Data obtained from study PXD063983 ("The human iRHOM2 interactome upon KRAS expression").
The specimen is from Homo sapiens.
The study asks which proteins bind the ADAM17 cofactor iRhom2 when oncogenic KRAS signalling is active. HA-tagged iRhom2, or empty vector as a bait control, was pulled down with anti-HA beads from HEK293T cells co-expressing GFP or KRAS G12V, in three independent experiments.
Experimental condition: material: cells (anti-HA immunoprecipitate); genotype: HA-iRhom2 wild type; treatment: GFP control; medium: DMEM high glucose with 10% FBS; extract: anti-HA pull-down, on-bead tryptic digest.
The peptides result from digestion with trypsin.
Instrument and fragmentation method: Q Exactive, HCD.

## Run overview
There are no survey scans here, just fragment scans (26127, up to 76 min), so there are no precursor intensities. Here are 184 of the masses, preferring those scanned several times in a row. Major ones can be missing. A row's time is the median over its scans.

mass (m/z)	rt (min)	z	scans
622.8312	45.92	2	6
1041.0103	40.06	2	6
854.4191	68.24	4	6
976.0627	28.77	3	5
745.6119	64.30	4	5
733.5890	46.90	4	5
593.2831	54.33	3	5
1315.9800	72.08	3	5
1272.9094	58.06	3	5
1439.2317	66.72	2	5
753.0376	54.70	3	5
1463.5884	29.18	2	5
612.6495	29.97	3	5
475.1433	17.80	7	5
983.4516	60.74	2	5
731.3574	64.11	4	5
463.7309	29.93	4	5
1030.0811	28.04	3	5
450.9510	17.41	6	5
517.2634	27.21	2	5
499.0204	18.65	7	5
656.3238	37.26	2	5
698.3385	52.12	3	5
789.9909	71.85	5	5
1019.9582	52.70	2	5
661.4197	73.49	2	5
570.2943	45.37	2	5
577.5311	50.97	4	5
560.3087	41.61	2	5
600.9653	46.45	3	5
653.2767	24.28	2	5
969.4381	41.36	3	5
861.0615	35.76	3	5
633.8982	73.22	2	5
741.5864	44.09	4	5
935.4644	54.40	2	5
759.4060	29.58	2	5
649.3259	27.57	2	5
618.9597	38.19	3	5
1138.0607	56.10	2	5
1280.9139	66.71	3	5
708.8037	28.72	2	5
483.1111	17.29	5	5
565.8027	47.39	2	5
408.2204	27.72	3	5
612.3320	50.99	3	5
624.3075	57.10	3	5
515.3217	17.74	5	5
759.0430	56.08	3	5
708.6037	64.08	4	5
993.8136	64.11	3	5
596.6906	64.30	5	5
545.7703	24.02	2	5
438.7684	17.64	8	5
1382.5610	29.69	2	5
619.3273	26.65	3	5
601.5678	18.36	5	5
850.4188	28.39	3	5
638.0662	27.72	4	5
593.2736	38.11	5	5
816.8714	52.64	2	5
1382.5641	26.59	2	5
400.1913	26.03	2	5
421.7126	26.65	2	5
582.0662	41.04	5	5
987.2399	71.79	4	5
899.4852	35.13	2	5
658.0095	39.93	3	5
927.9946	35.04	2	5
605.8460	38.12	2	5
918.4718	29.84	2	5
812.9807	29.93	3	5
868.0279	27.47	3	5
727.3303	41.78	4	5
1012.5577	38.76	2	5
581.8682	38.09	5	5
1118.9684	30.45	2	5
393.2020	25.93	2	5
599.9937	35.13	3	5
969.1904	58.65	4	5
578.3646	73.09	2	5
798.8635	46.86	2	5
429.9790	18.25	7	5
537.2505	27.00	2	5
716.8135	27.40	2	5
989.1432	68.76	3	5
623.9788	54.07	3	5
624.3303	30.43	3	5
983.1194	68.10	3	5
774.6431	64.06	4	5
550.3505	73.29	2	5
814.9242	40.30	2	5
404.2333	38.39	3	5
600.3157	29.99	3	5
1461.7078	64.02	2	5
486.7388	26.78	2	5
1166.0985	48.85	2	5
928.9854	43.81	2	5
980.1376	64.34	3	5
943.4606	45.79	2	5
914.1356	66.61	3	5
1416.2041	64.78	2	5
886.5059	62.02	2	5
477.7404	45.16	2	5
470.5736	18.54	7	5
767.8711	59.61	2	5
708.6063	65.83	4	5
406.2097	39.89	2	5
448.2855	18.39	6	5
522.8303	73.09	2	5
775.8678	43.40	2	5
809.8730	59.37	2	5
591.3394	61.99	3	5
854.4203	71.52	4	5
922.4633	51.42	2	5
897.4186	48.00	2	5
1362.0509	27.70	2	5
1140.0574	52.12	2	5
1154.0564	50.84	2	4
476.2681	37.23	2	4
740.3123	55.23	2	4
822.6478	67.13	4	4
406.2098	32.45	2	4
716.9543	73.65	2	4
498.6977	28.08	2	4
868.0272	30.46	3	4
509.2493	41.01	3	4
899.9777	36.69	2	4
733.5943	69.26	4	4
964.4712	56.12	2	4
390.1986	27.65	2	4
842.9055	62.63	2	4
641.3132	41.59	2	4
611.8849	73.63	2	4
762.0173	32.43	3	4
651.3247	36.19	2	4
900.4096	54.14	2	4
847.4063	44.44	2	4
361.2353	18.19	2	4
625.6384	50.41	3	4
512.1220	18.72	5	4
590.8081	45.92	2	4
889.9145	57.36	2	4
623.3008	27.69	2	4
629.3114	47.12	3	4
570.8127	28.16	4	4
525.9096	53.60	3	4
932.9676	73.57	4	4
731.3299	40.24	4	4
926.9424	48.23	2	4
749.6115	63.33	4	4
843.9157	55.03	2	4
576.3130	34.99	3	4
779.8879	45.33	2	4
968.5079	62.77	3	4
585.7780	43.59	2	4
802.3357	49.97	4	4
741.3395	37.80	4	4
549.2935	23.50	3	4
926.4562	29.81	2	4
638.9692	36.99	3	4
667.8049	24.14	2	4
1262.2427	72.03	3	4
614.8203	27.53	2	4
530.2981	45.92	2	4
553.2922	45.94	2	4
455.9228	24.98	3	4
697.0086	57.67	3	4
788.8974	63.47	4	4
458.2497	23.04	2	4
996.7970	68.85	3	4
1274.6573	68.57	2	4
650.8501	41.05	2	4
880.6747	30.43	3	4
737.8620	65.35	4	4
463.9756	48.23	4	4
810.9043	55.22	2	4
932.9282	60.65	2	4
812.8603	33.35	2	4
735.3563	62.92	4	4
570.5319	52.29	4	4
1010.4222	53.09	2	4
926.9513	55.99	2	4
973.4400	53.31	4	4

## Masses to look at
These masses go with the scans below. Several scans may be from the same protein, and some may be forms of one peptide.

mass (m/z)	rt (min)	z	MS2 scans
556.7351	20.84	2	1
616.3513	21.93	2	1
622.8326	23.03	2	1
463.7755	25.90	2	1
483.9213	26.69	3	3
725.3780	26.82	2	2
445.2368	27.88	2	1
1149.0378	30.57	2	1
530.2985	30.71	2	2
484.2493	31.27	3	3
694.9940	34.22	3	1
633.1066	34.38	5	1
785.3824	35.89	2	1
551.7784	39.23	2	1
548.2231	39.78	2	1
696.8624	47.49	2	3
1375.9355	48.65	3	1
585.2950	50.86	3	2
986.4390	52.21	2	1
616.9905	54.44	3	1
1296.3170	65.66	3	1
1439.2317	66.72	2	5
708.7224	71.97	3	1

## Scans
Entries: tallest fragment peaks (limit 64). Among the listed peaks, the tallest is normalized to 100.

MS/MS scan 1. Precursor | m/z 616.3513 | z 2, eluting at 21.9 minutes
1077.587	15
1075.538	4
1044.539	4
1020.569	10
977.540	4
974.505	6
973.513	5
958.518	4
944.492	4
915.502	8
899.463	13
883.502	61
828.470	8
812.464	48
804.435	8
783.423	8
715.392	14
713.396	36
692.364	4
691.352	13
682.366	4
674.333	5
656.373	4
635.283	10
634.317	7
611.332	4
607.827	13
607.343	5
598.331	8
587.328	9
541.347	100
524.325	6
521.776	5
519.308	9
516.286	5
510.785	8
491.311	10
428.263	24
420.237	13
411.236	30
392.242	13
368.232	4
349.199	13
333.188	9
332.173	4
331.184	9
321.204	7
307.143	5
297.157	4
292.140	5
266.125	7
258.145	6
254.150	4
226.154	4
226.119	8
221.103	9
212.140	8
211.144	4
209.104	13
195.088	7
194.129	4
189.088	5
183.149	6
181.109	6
Best hit: (+26.02)-KGHAVGDIPGVR
Conf.: highly likely, 85%
Source protein: Small ribosomal subunit protein uS12 (RPS23, P62266)
Ions assigned: 428.26 (y4); 541.35 (y5); 656.37 (y6); 713.40 (y7); 812.46 (y8); 883.50 (y9); 1020.57 (y10); 510.79 (y10++); 1077.59 (y11); 212.14 (b2); 349.20 (b3); 420.24 (b4); 519.31 (b5); 691.35 (b7); 804.44 (b8); 958.52 (b10); 411.24 (y4-NH3); 524.33 (y5-NH3); 194.13 (b2-H2O); 331.18 (b3-H2O); 332.17 (b3-NH3); 674.33 (b7-NH3); 321.20 (a3); 392.24 (a4); 491.31 (a5); 607.34 (p-H2O++); 181.11 (int HA-CO); 183.15 (int IP-CO); 195.09 (int GH); 209.10 (int HA); 211.14 (int IP); 254.15 (int PGV); 266.13 (int GHA)

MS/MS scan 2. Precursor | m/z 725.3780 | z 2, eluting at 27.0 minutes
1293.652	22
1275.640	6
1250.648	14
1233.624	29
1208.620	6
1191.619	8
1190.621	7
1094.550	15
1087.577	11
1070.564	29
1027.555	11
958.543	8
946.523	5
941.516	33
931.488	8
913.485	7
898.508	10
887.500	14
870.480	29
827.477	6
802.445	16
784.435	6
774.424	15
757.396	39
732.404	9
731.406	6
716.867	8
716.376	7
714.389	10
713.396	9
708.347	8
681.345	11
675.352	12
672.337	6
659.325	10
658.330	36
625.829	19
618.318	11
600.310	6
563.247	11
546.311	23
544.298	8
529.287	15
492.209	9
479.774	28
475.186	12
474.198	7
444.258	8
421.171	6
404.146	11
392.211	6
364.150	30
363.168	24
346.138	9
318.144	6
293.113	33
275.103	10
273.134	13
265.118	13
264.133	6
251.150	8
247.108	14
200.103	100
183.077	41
Best hit: AQYEALVETNRR
Conf.: almost certain, 99%
Ions assigned: 546.31 (y4); 675.35 (y5); 774.42 (y6); 887.50 (y7); 444.26 (y7++); 958.54 (y8); 479.77 (y8++); 1087.58 (y9); 544.30 (y9++); 1250.65 (y10); 625.83 (y10++); 200.10 (b2); 363.17 (b3); 492.21 (b4); 563.25 (b5); 1275.64 (b11); 529.29 (y4-NH3); 870.48 (y7-NH3); 941.52 (y8-NH3); 1070.56 (y9-NH3); 1233.62 (y10-NH3); 681.35 (y11-NH3++); 183.08 (b2-NH3); 346.14 (b3-NH3); 474.20 (b4-H2O); 475.19 (b4-NH3); 757.40 (b7-H2O); 716.38 (p-H2O++); 716.87 (p-NH3++); 265.12 (int YE-CO); 275.10 (int YE-H2O); 293.11 (int YE); 364.15 (int YEA); 421.17 (int QYE)

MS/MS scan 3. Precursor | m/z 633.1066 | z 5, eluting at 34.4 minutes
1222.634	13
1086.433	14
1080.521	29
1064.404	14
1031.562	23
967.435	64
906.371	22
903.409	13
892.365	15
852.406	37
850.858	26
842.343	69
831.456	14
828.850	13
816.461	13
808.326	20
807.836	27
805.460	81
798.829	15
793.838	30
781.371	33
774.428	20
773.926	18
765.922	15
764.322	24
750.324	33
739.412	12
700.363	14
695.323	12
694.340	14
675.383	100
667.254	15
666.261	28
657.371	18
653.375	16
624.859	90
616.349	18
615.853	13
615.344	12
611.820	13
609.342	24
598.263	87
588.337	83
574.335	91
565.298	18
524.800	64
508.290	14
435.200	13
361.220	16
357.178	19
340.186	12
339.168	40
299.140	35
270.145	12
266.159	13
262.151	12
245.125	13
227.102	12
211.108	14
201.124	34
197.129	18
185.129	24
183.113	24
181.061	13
Best hit: YYRDPC(+57.02)C(+57.02)C(+57.02)RPVSC(+57.02)QTVSRPVTFVPR with an M+1 precursor
Conf.: about even, 45%
Ions assigned: 773.93 (y13++); 598.26 (b4); 695.32 (b5); 666.26 (b9++); 764.32 (b11++); 807.84 (b12++); 798.83 (b12-H2O++); 1086.43 (b17-H2O++); 299.14 (a2); 774.43 (y13++ M+1)

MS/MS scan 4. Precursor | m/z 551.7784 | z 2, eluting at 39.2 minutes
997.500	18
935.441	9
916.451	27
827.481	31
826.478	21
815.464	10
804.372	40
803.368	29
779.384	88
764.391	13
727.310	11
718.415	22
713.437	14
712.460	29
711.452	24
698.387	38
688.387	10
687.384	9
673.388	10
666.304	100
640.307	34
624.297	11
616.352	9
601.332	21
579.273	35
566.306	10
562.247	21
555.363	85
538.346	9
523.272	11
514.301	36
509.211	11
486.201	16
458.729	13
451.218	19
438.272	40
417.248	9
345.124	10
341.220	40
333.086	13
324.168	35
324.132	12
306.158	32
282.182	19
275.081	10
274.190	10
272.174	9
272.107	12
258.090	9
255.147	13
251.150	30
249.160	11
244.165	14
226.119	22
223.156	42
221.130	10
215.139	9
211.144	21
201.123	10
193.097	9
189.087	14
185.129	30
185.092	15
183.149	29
Best hit: SVHLSPC(+57.02)FR
Conf.: almost certain, 98%
Source protein: Small ribosomal subunit protein uS17 (RPS11, P62280)
Ions assigned: 579.27 (y4); 666.30 (y5); 779.38 (y6); 916.45 (y7); 458.73 (y7++); 324.17 (b3); 562.25 (y4-NH3); 997.50 (y8-H2O); 306.16 (b3-H2O); 345.12 (int SPC(+57.02))

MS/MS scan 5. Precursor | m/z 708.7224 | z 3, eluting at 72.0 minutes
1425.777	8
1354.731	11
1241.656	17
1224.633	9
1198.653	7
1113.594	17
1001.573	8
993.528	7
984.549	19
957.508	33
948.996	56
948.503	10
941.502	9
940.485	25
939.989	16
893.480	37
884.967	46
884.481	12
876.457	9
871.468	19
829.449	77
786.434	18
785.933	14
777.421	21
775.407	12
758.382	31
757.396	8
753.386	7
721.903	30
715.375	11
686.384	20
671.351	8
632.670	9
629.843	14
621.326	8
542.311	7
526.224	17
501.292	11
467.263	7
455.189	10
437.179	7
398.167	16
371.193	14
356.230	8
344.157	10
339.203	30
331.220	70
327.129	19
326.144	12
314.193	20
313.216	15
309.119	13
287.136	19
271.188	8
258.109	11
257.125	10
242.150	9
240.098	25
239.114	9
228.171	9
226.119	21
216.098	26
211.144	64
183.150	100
Best hit: (+26.02)-LAQQSQALQELISELDRR
Conf.: highly likely, 85%
Source protein: E3 ubiquitin-protein ligase TRIM21 (TRIM21, P19474)
Ions assigned: 331.22 (y2); 775.41 (y6); 1001.57 (y8); 501.29 (y8++); 629.84 (y10++); 686.38 (y11++); 721.90 (y12++); 785.93 (y13++); 829.45 (y14++); 893.48 (y15++); 957.51 (y16++); 211.14 (b2); 339.20 (b3); 467.26 (b4); 753.39 (b7); 314.19 (y2-NH3); 542.31 (y4-NH3); 671.35 (y5-NH3); 757.40 (y6-H2O); 758.38 (y6-NH3); 871.47 (y7-NH3); 984.55 (y8-NH3); 1113.59 (y9-NH3); 1241.66 (y10-NH3); 621.33 (y10-NH3++); 1354.73 (y11-NH3); 1425.78 (y12-NH3); 777.42 (y13-NH3++); 884.48 (y15-H2O++); 884.97 (y15-NH3++); 948.50 (y16-H2O++); 949.00 (y16-NH3++); 183.15 (a2); 216.10 (int QS); 240.10 (int QE-H2O); 242.15 (int LQ); 257.13 (int QQ); 258.11 (int QE); 287.14 (int SQA); 326.14 (int QQS-H2O); 344.16 (int QQS); 371.19 (int LQE); 786.43 (y13++ M+1)

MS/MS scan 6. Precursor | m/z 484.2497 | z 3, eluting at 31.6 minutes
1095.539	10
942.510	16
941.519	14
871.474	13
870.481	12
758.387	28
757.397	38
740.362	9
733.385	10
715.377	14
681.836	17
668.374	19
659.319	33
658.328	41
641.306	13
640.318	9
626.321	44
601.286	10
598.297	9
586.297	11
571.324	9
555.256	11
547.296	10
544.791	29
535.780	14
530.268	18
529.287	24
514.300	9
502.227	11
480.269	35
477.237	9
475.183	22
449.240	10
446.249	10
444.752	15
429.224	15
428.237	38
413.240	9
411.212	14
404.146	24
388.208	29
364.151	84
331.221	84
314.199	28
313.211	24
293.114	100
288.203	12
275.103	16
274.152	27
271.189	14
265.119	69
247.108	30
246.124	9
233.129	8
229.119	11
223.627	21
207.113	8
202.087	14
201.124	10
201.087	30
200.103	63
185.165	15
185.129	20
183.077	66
Relative to scan 2, this peptide measures about 0.99 Da heavier. Recurring here: scan 2's b2. Shifted by that mass, divided by the ion's charge: that scan's y4 to 547.30, y7++ to 444.75, y8++ to 480.27, y9++ to 544.79, y10++ to 626.32.
Best hit: AQYEALVETN(+0.98)RR
Conf.: almost certain, 99%
Ions assigned: 331.22 (y2); 446.25 (y3); 223.63 (y3++); 547.30 (y4); 274.15 (y4++); 388.21 (y6++); 444.75 (y7++); 480.27 (y8++); 544.79 (y9++); 626.32 (y10++); 200.10 (b2); 313.21 (y2-H2O); 428.24 (y3-H2O); 429.22 (y3-NH3); 529.29 (y4-H2O); 530.27 (y4-NH3); 870.48 (y7-H2O); 871.47 (y7-NH3); 941.52 (y8-H2O); 942.51 (y8-NH3); 535.78 (y9-H2O++); 681.84 (y11-NH3++); 183.08 (b2-NH3); 475.18 (b4-NH3); 757.40 (b7-H2O); 185.13 (int AL); 201.09 (int EA); 201.12 (int VE-CO); 229.12 (int VE); 265.12 (int YE-CO); 275.10 (int YE-H2O); 293.11 (int YE); 364.15 (int YEA); 413.24 (int EALV); 477.24 (int YEAL); 502.23 (int ETN(+0.98)R)

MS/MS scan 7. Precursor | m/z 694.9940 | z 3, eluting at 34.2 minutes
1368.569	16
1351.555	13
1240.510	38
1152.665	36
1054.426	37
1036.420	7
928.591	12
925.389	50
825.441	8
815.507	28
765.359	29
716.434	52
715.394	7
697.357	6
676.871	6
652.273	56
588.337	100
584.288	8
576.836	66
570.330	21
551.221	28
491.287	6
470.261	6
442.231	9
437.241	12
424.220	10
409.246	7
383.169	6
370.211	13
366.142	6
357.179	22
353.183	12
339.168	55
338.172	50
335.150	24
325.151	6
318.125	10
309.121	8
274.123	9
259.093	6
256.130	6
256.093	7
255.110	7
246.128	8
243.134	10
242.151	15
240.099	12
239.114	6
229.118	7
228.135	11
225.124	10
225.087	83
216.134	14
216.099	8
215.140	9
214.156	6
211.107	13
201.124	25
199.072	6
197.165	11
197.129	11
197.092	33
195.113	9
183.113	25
Best hit: KLEESKQWEC(+57.02)LTSEC(+57.02)R
Conf.: almost certain, 99%
Source protein: Proteasome adapter and scaffold protein ECM29 (ECPAS, Q5VYK3)
Ions assigned: 335.15 (y2); 551.22 (y4); 652.27 (y5); 765.36 (y6); 925.39 (y7); 1054.43 (y8); 1240.51 (y9); 1368.57 (y10); 715.39 (b6); 318.13 (y2-NH3); 1036.42 (y8-H2O); 1351.56 (y10-NH3); 825.44 (b7-H2O)

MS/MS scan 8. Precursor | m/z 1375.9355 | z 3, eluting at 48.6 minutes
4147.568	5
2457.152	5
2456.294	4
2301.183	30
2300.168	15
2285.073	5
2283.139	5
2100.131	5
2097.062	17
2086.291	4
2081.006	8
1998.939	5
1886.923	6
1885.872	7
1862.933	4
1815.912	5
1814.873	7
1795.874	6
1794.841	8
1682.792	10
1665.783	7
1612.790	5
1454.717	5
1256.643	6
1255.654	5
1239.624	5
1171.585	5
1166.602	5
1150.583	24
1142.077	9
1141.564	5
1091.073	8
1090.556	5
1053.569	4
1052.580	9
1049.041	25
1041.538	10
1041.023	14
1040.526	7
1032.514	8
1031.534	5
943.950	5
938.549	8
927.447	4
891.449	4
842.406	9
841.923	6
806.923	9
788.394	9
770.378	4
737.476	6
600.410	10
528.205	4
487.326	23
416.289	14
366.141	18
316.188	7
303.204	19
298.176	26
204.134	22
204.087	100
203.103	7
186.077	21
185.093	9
Best hit: TTLVDNNTWNNSHIALVGK, glycosylated (about 2029 Da of glycan, composition uncertain)
Conf.: highly likely, 90%
Source protein: Dolichyl-diphosphooligosaccharide--protein glycosyltransferase subunit STT3B (STT3B, Q8TCJ2)
Ions assigned: 204.13 (y2); 303.20 (y3); 416.29 (y4); 487.33 (y5); 600.41 (y6); 737.48 (y7); 938.55 (y9); 1052.58 (y10); 841.92 (y15++); 891.45 (y16++); 203.10 (b2); 316.19 (b3); 1665.78 (y15-NH3); 185.09 (b2-H2O); 298.18 (b3-H2O); 186.08 (HexNAc-H2O); 204.09 (HexNAc); 366.14 (HexHexNAc); 1049.04 (Y0++); 1150.58 (Y1++); 2097.06 (Y0); 2300.17 (Y1); 2301.18 (Y1 M+1)

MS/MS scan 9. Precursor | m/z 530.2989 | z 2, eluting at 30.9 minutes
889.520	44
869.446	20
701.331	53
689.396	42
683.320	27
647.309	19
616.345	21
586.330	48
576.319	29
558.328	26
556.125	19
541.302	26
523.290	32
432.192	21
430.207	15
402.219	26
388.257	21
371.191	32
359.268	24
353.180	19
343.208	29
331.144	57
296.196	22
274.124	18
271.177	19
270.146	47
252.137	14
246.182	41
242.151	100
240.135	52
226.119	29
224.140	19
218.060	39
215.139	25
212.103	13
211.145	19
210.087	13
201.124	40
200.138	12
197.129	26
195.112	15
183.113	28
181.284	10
Best hit: (+57.02)-LAELC(+57.02)GVLK
Conf.: less likely, 35%
Source protein: Importin-4 (IPO4, Q8TEX9), if the peptide is right
Ions assigned: 359.27 (y3); 576.32 (y5); 689.40 (y6); 242.15 (b2); 371.19 (b3); 701.33 (b6); 224.14 (b2-H2O); 353.18 (b3-H2O); 683.32 (b6-H2O); 331.14 (int LC(+57.02)G)

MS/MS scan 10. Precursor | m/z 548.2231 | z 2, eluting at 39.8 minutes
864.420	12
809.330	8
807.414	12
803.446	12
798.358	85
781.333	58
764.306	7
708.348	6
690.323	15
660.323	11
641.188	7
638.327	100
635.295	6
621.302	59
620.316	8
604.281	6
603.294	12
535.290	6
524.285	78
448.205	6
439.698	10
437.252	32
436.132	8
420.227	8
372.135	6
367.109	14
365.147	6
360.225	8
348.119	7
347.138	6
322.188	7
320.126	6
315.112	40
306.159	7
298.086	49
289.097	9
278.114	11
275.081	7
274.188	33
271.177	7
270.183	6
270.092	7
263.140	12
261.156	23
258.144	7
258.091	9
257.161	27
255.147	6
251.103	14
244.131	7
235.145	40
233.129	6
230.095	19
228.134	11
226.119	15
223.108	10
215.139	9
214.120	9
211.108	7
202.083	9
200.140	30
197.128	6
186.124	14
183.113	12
Best hit: no peptide assigned

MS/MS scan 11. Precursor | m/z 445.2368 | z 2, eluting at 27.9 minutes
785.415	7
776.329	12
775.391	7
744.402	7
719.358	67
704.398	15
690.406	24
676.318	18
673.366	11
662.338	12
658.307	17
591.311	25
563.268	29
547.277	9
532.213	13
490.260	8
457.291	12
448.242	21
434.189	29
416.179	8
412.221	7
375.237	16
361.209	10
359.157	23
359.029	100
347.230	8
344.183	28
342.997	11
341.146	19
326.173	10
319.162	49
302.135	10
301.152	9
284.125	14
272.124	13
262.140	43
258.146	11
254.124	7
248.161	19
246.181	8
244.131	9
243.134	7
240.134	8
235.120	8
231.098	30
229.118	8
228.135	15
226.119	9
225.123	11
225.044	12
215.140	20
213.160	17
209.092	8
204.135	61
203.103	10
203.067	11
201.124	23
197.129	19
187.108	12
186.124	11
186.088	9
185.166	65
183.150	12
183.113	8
Best hit: GLGVDSVDK
Conf.: almost certain, 99%
Source protein: Cytoplasmic 60S subunit biogenesis factor ZNF622 (ZNF622, Q969S3)
Ions assigned: 262.14 (y2); 361.21 (y3); 448.24 (y4); 563.27 (y5); 662.34 (y6); 719.36 (y7); 228.14 (b3); 244.13 (y2-H2O); 344.18 (y3-NH3); 272.12 (int GVD); 284.13 (int VDS-H2O); 302.14 (int VDS); 359.16 (int GVDS)
Probably co-isolated: NAITDVTR (2+, m/z 445.24): 186.09 (b2); 375.24 (y3); 490.26 (y4); 591.31 (y5); 704.40 (y6)

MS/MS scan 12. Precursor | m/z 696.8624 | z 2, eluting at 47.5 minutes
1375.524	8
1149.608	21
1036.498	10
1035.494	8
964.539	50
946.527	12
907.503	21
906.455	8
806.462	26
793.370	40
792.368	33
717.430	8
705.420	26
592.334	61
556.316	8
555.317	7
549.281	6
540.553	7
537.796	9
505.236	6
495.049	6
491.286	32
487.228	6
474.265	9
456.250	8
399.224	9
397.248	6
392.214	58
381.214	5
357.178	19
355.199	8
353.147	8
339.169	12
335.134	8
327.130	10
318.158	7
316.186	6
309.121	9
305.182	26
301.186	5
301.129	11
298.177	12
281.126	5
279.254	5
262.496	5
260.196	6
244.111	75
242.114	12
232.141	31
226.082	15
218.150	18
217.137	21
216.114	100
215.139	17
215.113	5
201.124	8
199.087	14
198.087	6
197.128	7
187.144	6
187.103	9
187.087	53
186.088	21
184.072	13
Best hit: not identified

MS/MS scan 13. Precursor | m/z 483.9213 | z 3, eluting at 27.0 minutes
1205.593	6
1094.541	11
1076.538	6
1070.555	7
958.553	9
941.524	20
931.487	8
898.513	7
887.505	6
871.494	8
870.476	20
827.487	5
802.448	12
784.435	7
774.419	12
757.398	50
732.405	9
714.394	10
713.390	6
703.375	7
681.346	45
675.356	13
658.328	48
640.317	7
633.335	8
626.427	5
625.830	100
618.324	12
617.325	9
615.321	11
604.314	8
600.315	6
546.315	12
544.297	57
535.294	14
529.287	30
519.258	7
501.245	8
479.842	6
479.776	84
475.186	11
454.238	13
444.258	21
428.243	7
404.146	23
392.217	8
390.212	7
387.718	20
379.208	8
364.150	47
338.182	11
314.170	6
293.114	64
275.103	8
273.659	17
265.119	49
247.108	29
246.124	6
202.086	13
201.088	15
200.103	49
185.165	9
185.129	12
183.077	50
Same neutral mass as scan 2, in a different charge state and at about the same time. Shared peaks include that scan's y5, y6, y7, y7++, y8, y8++, y9++ and y10++.
Best hit: AQYEALVETNRR
Conf.: almost certain, 99%
Ions assigned: 546.32 (y4); 273.66 (y4++); 675.36 (y5); 338.18 (y5++); 774.42 (y6); 387.72 (y6++); 887.51 (y7); 444.26 (y7++); 958.55 (y8); 479.78 (y8++); 544.30 (y9++); 625.83 (y10++); 200.10 (b2); 428.24 (y3-NH3); 529.29 (y4-NH3); 379.21 (y6-NH3++); 870.48 (y7-NH3); 941.52 (y8-NH3); 1070.56 (y9-NH3); 535.29 (y9-H2O++); 681.35 (y11-NH3++); 183.08 (b2-NH3); 475.19 (b4-NH3); 658.33 (b6-H2O); 757.40 (b7-H2O); 185.13 (int AL); 201.09 (int EA); 265.12 (int YE-CO); 275.10 (int YE-H2O); 293.11 (int YE); 314.17 (int EAL); 364.15 (int YEA); 501.25 (int ETNR)

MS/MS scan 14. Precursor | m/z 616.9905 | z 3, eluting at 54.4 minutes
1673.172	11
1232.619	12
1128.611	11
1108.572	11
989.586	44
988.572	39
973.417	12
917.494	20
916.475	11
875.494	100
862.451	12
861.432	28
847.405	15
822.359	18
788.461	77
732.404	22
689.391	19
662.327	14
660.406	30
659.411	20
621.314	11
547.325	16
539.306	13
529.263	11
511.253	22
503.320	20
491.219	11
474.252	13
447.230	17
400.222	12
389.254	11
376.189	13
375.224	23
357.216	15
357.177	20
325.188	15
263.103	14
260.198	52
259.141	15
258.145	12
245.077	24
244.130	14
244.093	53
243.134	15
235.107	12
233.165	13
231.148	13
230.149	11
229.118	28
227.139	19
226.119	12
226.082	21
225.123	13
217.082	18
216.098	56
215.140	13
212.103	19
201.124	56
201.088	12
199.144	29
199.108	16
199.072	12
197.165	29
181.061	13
Best hit: KIFDIDEAEEGVKDLK
Conf.: almost certain, 99%
Source protein: Eukaryotic translation initiation factor 2 subunit 2 (EIF2S2, P20042)
Ions assigned: 260.20 (y2); 375.22 (y3); 503.32 (y4); 659.41 (y6); 788.46 (y7); 917.49 (y8); 1232.62 (y11); 389.25 (b3); 732.40 (b6); 861.43 (b7); 357.22 (y3-H2O); 244.13 (b4-NH3++); 376.19 (int IFD); 400.22 (int GVKD); 491.22 (int FDID)

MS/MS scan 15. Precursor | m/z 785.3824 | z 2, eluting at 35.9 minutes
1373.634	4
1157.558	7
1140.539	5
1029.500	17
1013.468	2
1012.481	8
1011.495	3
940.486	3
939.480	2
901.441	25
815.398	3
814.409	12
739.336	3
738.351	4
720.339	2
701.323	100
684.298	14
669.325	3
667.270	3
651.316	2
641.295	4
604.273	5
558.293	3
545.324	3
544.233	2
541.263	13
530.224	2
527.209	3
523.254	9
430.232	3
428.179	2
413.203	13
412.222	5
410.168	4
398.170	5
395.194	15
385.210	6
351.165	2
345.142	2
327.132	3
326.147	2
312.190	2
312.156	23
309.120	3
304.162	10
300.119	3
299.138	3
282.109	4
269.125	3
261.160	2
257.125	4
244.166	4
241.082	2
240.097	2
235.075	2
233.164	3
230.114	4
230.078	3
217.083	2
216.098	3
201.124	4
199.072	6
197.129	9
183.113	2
Best hit: (+26.02)-LGDTQQSIPGNEER
Conf.: highly likely, 90%
Source protein: E3 ubiquitin-protein ligase TRIM21 (TRIM21, P19474)
Ions assigned: 304.16 (y2); 604.27 (y5); 701.32 (y6); 814.41 (y7); 901.44 (y8); 1029.50 (y9); 1157.56 (y10); 1373.63 (y12); 197.13 (b2); 312.16 (b3); 413.20 (b4); 541.26 (b5); 669.33 (b6); 530.22 (y4-NH3); 684.30 (y6-NH3); 1011.50 (y9-H2O); 1012.48 (y9-NH3); 1140.54 (y10-NH3); 395.19 (b4-H2O); 523.25 (b5-H2O); 651.32 (b6-H2O); 738.35 (b7-H2O); 385.21 (a4); 183.11 (int SI-H2O); 199.07 (int DT-H2O); 201.12 (int SI); 216.10 (int QS); 217.08 (int DT); 230.11 (int TQ); 257.13 (int QQ); 269.13 (int PGN); 327.13 (int DTQ-H2O); 345.14 (int DTQ); 398.17 (int PGNE); 527.21 (int PGNEE)

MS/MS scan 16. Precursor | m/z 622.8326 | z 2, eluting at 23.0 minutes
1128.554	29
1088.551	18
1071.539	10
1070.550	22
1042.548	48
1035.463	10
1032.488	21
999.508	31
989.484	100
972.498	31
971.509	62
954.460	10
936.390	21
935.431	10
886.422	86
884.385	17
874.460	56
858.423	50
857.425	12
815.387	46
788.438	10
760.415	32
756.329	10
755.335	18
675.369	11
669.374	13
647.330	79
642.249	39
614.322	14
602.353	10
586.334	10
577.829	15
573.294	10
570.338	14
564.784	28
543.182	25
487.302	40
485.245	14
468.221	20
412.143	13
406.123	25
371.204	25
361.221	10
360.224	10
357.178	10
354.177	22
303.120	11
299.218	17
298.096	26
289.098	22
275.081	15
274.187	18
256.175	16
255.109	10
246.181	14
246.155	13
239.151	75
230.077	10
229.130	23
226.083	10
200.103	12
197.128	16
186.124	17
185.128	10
Best hit: VRDNIC(+57.02)GALAR
Conf.: almost certain, 99%
Source protein: Importin-4 (IPO4, Q8TEX9)
Ions assigned: 246.16 (y2); 487.30 (y5); 647.33 (y6); 760.42 (y7); 874.46 (y8); 989.48 (y9); 573.29 (y10++); 256.18 (b2); 371.20 (b3); 485.25 (b4); 815.39 (b7); 886.42 (b8); 999.51 (b9); 1070.55 (b10); 229.13 (y2-NH3); 857.43 (y8-NH3); 1128.55 (y10-NH3); 564.78 (y10-NH3++); 239.15 (b2-NH3); 354.18 (b3-NH3); 468.22 (b4-NH3); 858.42 (a8); 971.51 (a9); 1042.55 (a10); 614.32 (p-NH3++); 185.13 (int AL); 230.08 (int DN); 289.10 (int C(+57.02)GA)

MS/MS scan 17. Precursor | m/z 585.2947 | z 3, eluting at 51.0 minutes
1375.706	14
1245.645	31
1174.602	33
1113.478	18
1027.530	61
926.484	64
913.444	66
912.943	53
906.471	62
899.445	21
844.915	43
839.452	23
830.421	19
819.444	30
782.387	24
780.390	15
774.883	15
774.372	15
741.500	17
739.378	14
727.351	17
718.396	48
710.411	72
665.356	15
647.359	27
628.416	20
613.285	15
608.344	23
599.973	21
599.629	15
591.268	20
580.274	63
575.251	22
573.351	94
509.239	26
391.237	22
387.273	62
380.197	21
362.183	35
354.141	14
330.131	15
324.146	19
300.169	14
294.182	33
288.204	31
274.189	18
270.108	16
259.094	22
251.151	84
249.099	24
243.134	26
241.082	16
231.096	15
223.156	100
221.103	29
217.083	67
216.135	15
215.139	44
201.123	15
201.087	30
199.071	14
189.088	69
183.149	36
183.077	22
Best hit: HLEEAFTSEHWLVR
Conf.: almost certain, 99%
Source protein: Dolichyl-diphosphooligosaccharide--protein glycosyltransferase subunit STT3B (STT3B, Q8TCJ2)
Ions assigned: 274.19 (y2); 387.27 (y3); 573.35 (y4); 710.41 (y5); 839.45 (y6); 926.48 (y7); 1027.53 (y8); 1174.60 (y9); 1245.65 (y10); 251.15 (b2); 380.20 (b3); 509.24 (b4); 580.27 (b5); 727.35 (b6); 591.27 (b10++); 362.18 (b3-H2O); 223.16 (a2); 330.13 (int EEA); 354.14 (int SEH)

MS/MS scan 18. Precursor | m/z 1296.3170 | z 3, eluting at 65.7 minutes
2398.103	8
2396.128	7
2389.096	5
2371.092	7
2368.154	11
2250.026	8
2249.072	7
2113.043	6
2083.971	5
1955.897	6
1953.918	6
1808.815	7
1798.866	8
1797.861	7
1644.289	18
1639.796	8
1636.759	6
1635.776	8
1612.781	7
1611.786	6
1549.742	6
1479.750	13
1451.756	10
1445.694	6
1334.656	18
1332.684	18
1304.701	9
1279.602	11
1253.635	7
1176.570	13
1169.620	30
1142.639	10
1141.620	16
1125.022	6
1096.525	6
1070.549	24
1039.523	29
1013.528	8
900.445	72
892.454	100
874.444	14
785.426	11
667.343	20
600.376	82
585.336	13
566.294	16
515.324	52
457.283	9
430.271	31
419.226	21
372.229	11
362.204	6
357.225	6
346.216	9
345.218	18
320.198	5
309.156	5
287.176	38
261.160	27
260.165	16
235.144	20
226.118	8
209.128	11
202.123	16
Best hit: unknown

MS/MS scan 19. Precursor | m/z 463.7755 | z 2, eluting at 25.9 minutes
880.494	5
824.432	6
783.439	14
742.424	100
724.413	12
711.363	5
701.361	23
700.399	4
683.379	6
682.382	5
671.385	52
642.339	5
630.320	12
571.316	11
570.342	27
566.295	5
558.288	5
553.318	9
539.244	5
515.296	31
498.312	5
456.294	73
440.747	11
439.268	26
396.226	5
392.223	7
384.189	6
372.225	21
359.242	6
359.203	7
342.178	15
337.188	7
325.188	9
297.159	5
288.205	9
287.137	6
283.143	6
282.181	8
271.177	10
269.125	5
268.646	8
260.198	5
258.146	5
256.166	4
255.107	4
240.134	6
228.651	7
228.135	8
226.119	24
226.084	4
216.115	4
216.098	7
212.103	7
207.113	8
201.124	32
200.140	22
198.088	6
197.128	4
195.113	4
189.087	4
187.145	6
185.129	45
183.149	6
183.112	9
Best hit: ALATNPALR
Conf.: almost certain, 99%
Source protein: E3 ubiquitin-protein ligase UBR4 (UBR4, Q5T4S7)
Ions assigned: 288.21 (y2); 359.24 (y3); 456.29 (y4); 228.65 (y4++); 570.34 (y5); 671.39 (y6); 742.42 (y7); 185.13 (b2); 256.17 (b3); 271.18 (y2-NH3); 439.27 (y4-NH3); 553.32 (y5-NH3); 724.41 (y7-H2O); 198.09 (int TN-H2O); 212.10 (int NP); 216.10 (int TN); 269.13 (int ATN-H2O); 282.18 (int PAL); 283.14 (int NPA); 287.14 (int ATN); 384.19 (int ATNP); 396.23 (int NPAL)

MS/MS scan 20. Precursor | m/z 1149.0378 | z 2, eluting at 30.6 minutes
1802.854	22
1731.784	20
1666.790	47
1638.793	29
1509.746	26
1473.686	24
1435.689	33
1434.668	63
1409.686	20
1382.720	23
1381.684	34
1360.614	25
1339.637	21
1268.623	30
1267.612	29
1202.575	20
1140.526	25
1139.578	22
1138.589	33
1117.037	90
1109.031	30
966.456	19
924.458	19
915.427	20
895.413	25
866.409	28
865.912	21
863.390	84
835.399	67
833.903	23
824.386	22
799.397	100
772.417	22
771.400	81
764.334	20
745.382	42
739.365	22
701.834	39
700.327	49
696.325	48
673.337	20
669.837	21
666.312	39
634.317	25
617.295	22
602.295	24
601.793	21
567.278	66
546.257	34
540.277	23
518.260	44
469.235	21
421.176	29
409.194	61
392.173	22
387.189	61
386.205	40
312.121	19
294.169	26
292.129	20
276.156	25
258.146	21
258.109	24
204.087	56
Best hit: HRDHAM(+15.99)VPLEEAAQEYQEK
Conf.: almost certain, 99%
Source protein: E3 ubiquitin-protein ligase TRIM21 (TRIM21, P19474)
Ions assigned: 276.16 (y2); 567.28 (y4); 696.33 (y5); 824.39 (y6); 895.41 (y7); 966.46 (y8); 1434.67 (y12); 294.17 (b2); 409.19 (b3); 546.26 (b4); 617.30 (b5); 764.33 (b6); 863.39 (b7); 1202.58 (b10); 601.79 (b10++); 666.31 (b11++); 701.83 (b12++); 1473.69 (b13); 865.91 (b15++); 258.15 (y2-H2O); 386.21 (y3-H2O); 387.19 (y3-NH3); 392.17 (b3-NH3); 700.33 (b6-CH4SO); 799.40 (b7-CH4SO); 1666.79 (b15-CH4SO); 518.26 (a4); 835.40 (a7); 1117.04 (p-CH4SO++); 1140.53 (p-NH3++); 421.18 (int QEY); 602.30 (b10++ M+1); 866.41 (b15++ M+1)

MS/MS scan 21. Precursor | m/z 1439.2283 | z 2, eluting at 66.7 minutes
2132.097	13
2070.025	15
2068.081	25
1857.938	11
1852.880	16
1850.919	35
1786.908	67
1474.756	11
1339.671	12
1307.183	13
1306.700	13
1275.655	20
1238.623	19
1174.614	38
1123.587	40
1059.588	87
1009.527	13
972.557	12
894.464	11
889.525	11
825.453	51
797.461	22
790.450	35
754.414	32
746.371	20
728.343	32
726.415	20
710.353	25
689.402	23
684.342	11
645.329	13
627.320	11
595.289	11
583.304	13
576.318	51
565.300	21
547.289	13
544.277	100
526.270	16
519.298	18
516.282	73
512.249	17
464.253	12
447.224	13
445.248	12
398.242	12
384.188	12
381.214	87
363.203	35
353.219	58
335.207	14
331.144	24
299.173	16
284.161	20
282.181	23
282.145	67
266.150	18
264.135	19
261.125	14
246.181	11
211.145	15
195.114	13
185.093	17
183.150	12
Best hit: unidentified

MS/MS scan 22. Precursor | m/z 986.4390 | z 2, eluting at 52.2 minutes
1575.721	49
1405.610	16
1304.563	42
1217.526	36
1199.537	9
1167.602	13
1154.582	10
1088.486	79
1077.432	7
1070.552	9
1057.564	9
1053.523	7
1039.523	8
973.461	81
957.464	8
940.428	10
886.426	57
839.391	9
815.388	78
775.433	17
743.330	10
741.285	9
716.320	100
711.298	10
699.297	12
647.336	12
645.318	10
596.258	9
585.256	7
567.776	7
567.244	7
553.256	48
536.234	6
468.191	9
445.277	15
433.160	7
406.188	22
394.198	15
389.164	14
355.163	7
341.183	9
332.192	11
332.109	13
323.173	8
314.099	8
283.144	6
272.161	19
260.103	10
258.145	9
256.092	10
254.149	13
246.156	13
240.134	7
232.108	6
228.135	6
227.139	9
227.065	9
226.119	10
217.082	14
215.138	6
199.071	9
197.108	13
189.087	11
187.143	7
Best hit: NISSEHSM(+15.99)SSTPLTIGEK plus a calcium ion in place of two protons (+37.947 Da), site not determined
Conf.: less likely, 30%
Source protein: Bone morphogenetic protein receptor type-2 (BMPR2, Q13873), if the peptide is right
Ions assigned: 314.10 (y2); 585.26 (y5); 1217.53 (y11); 1304.56 (y12); 228.14 (b2); 567.24 (y5-H2O); 1199.54 (y11-H2O)

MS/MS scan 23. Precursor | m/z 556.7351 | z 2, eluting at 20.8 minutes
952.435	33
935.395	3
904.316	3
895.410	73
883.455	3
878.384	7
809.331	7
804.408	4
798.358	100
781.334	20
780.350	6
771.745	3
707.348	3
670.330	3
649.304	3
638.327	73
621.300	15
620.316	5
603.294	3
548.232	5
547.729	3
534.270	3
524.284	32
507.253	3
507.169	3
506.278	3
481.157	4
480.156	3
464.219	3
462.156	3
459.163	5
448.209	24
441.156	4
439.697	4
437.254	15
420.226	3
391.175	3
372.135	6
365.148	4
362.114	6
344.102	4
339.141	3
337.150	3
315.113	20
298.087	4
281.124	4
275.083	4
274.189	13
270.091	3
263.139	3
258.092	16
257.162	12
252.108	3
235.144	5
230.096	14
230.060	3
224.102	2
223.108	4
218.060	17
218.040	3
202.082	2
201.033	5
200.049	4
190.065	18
Best hit: C(+57.02)GPC(+57.02)NSYVR
Conf.: almost certain, 99%
Ions assigned: 274.19 (y2); 437.25 (y3); 524.28 (y4); 638.33 (y5); 798.36 (y6); 895.41 (y7); 448.21 (y7++); 952.44 (y8); 218.06 (b2); 315.11 (b3); 257.16 (y2-NH3); 420.23 (y3-NH3); 506.28 (y4-H2O); 507.25 (y4-NH3); 620.32 (y5-H2O); 621.30 (y5-NH3); 780.35 (y6-H2O); 781.33 (y6-NH3); 878.38 (y7-NH3); 439.70 (y7-NH3++); 200.05 (b2-H2O); 190.07 (a2); 547.73 (p-H2O++); 202.08 (int NS); 230.10 (int PC(+57.02)-CO); 235.14 (int YV-CO); 258.09 (int PC(+57.02)); 263.14 (int YV); 275.08 (int C(+57.02)N); 344.10 (int C(+57.02)NS-H2O); 362.11 (int C(+57.02)NS); 365.15 (int NSY); 372.14 (int PC(+57.02)N); 459.16 (int PC(+57.02)NS); 464.22 (int NSYV)

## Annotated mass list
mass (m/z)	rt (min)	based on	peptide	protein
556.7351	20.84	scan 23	C(+57.02)GPC(+57.02)NSYVR	-
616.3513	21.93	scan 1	(+26.02)-KGHAVGDIPGVR	RPS23
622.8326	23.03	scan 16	VRDNIC(+57.02)GALAR	IPO4
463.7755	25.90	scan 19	ALATNPALR	UBR4
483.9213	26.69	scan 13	AQYEALVETNRR	-
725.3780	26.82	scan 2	AQYEALVETNRR	-
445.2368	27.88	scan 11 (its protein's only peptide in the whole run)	GLGVDSVDK	ZNF622 (rests on one peptide)
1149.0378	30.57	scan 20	HRDHAM(+15.99)VPLEEAAQEYQEK	TRIM21
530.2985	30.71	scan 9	(+57.02)-LAELC(+57.02)GVLK (only a guess)	IPO4, if the peptide is right
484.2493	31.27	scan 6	AQYEALVETN(+0.98)RR	-
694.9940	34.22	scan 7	KLEESKQWEC(+57.02)LTSEC(+57.02)R	ECPAS
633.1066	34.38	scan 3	YYRDPC(+57.02)C(+57.02)C(+57.02)RPVSC(+57.02)QTVSRPVTFVPR with an M+1 precursor (only a guess)	-
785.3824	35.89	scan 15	(+26.02)-LGDTQQSIPGNEER	TRIM21
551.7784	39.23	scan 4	SVHLSPC(+57.02)FR	RPS11
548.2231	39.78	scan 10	not assigned	-
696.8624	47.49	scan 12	not assigned	-
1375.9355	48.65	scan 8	TTLVDNNTWNNSHIALVGK, glycosylated (about 2029 Da of glycan, composition uncertain)	STT3B
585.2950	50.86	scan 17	HLEEAFTSEHWLVR	STT3B
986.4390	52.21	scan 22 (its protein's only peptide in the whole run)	NISSEHSM(+15.99)SSTPLTIGEK with a calcium ion in place of two protons (+37.947 Da); the site is not settled (only a guess)	BMPR2, if the peptide is right (rests on one peptide)
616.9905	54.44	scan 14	KIFDIDEAEEGVKDLK	EIF2S2
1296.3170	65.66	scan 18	not assigned	-
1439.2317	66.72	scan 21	not assigned	-
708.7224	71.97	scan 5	(+26.02)-LAQQSQALQELISELDRR	TRIM21

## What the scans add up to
- Scans 5, 15 and 20: 3 peptides of E3 ubiquitin-protein ligase TRIM21 (TRIM21, P19474). These scans cover residues 120-138, 218-235 and 311-324 of its 475 residues.
- Scans 8 and 17: 2 peptides of Dolichyl-diphosphooligosaccharide--protein glycosyltransferase subunit STT3B (STT3B, Q8TCJ2). These scans cover residues 618-636 and 755-768 of its 826 residues.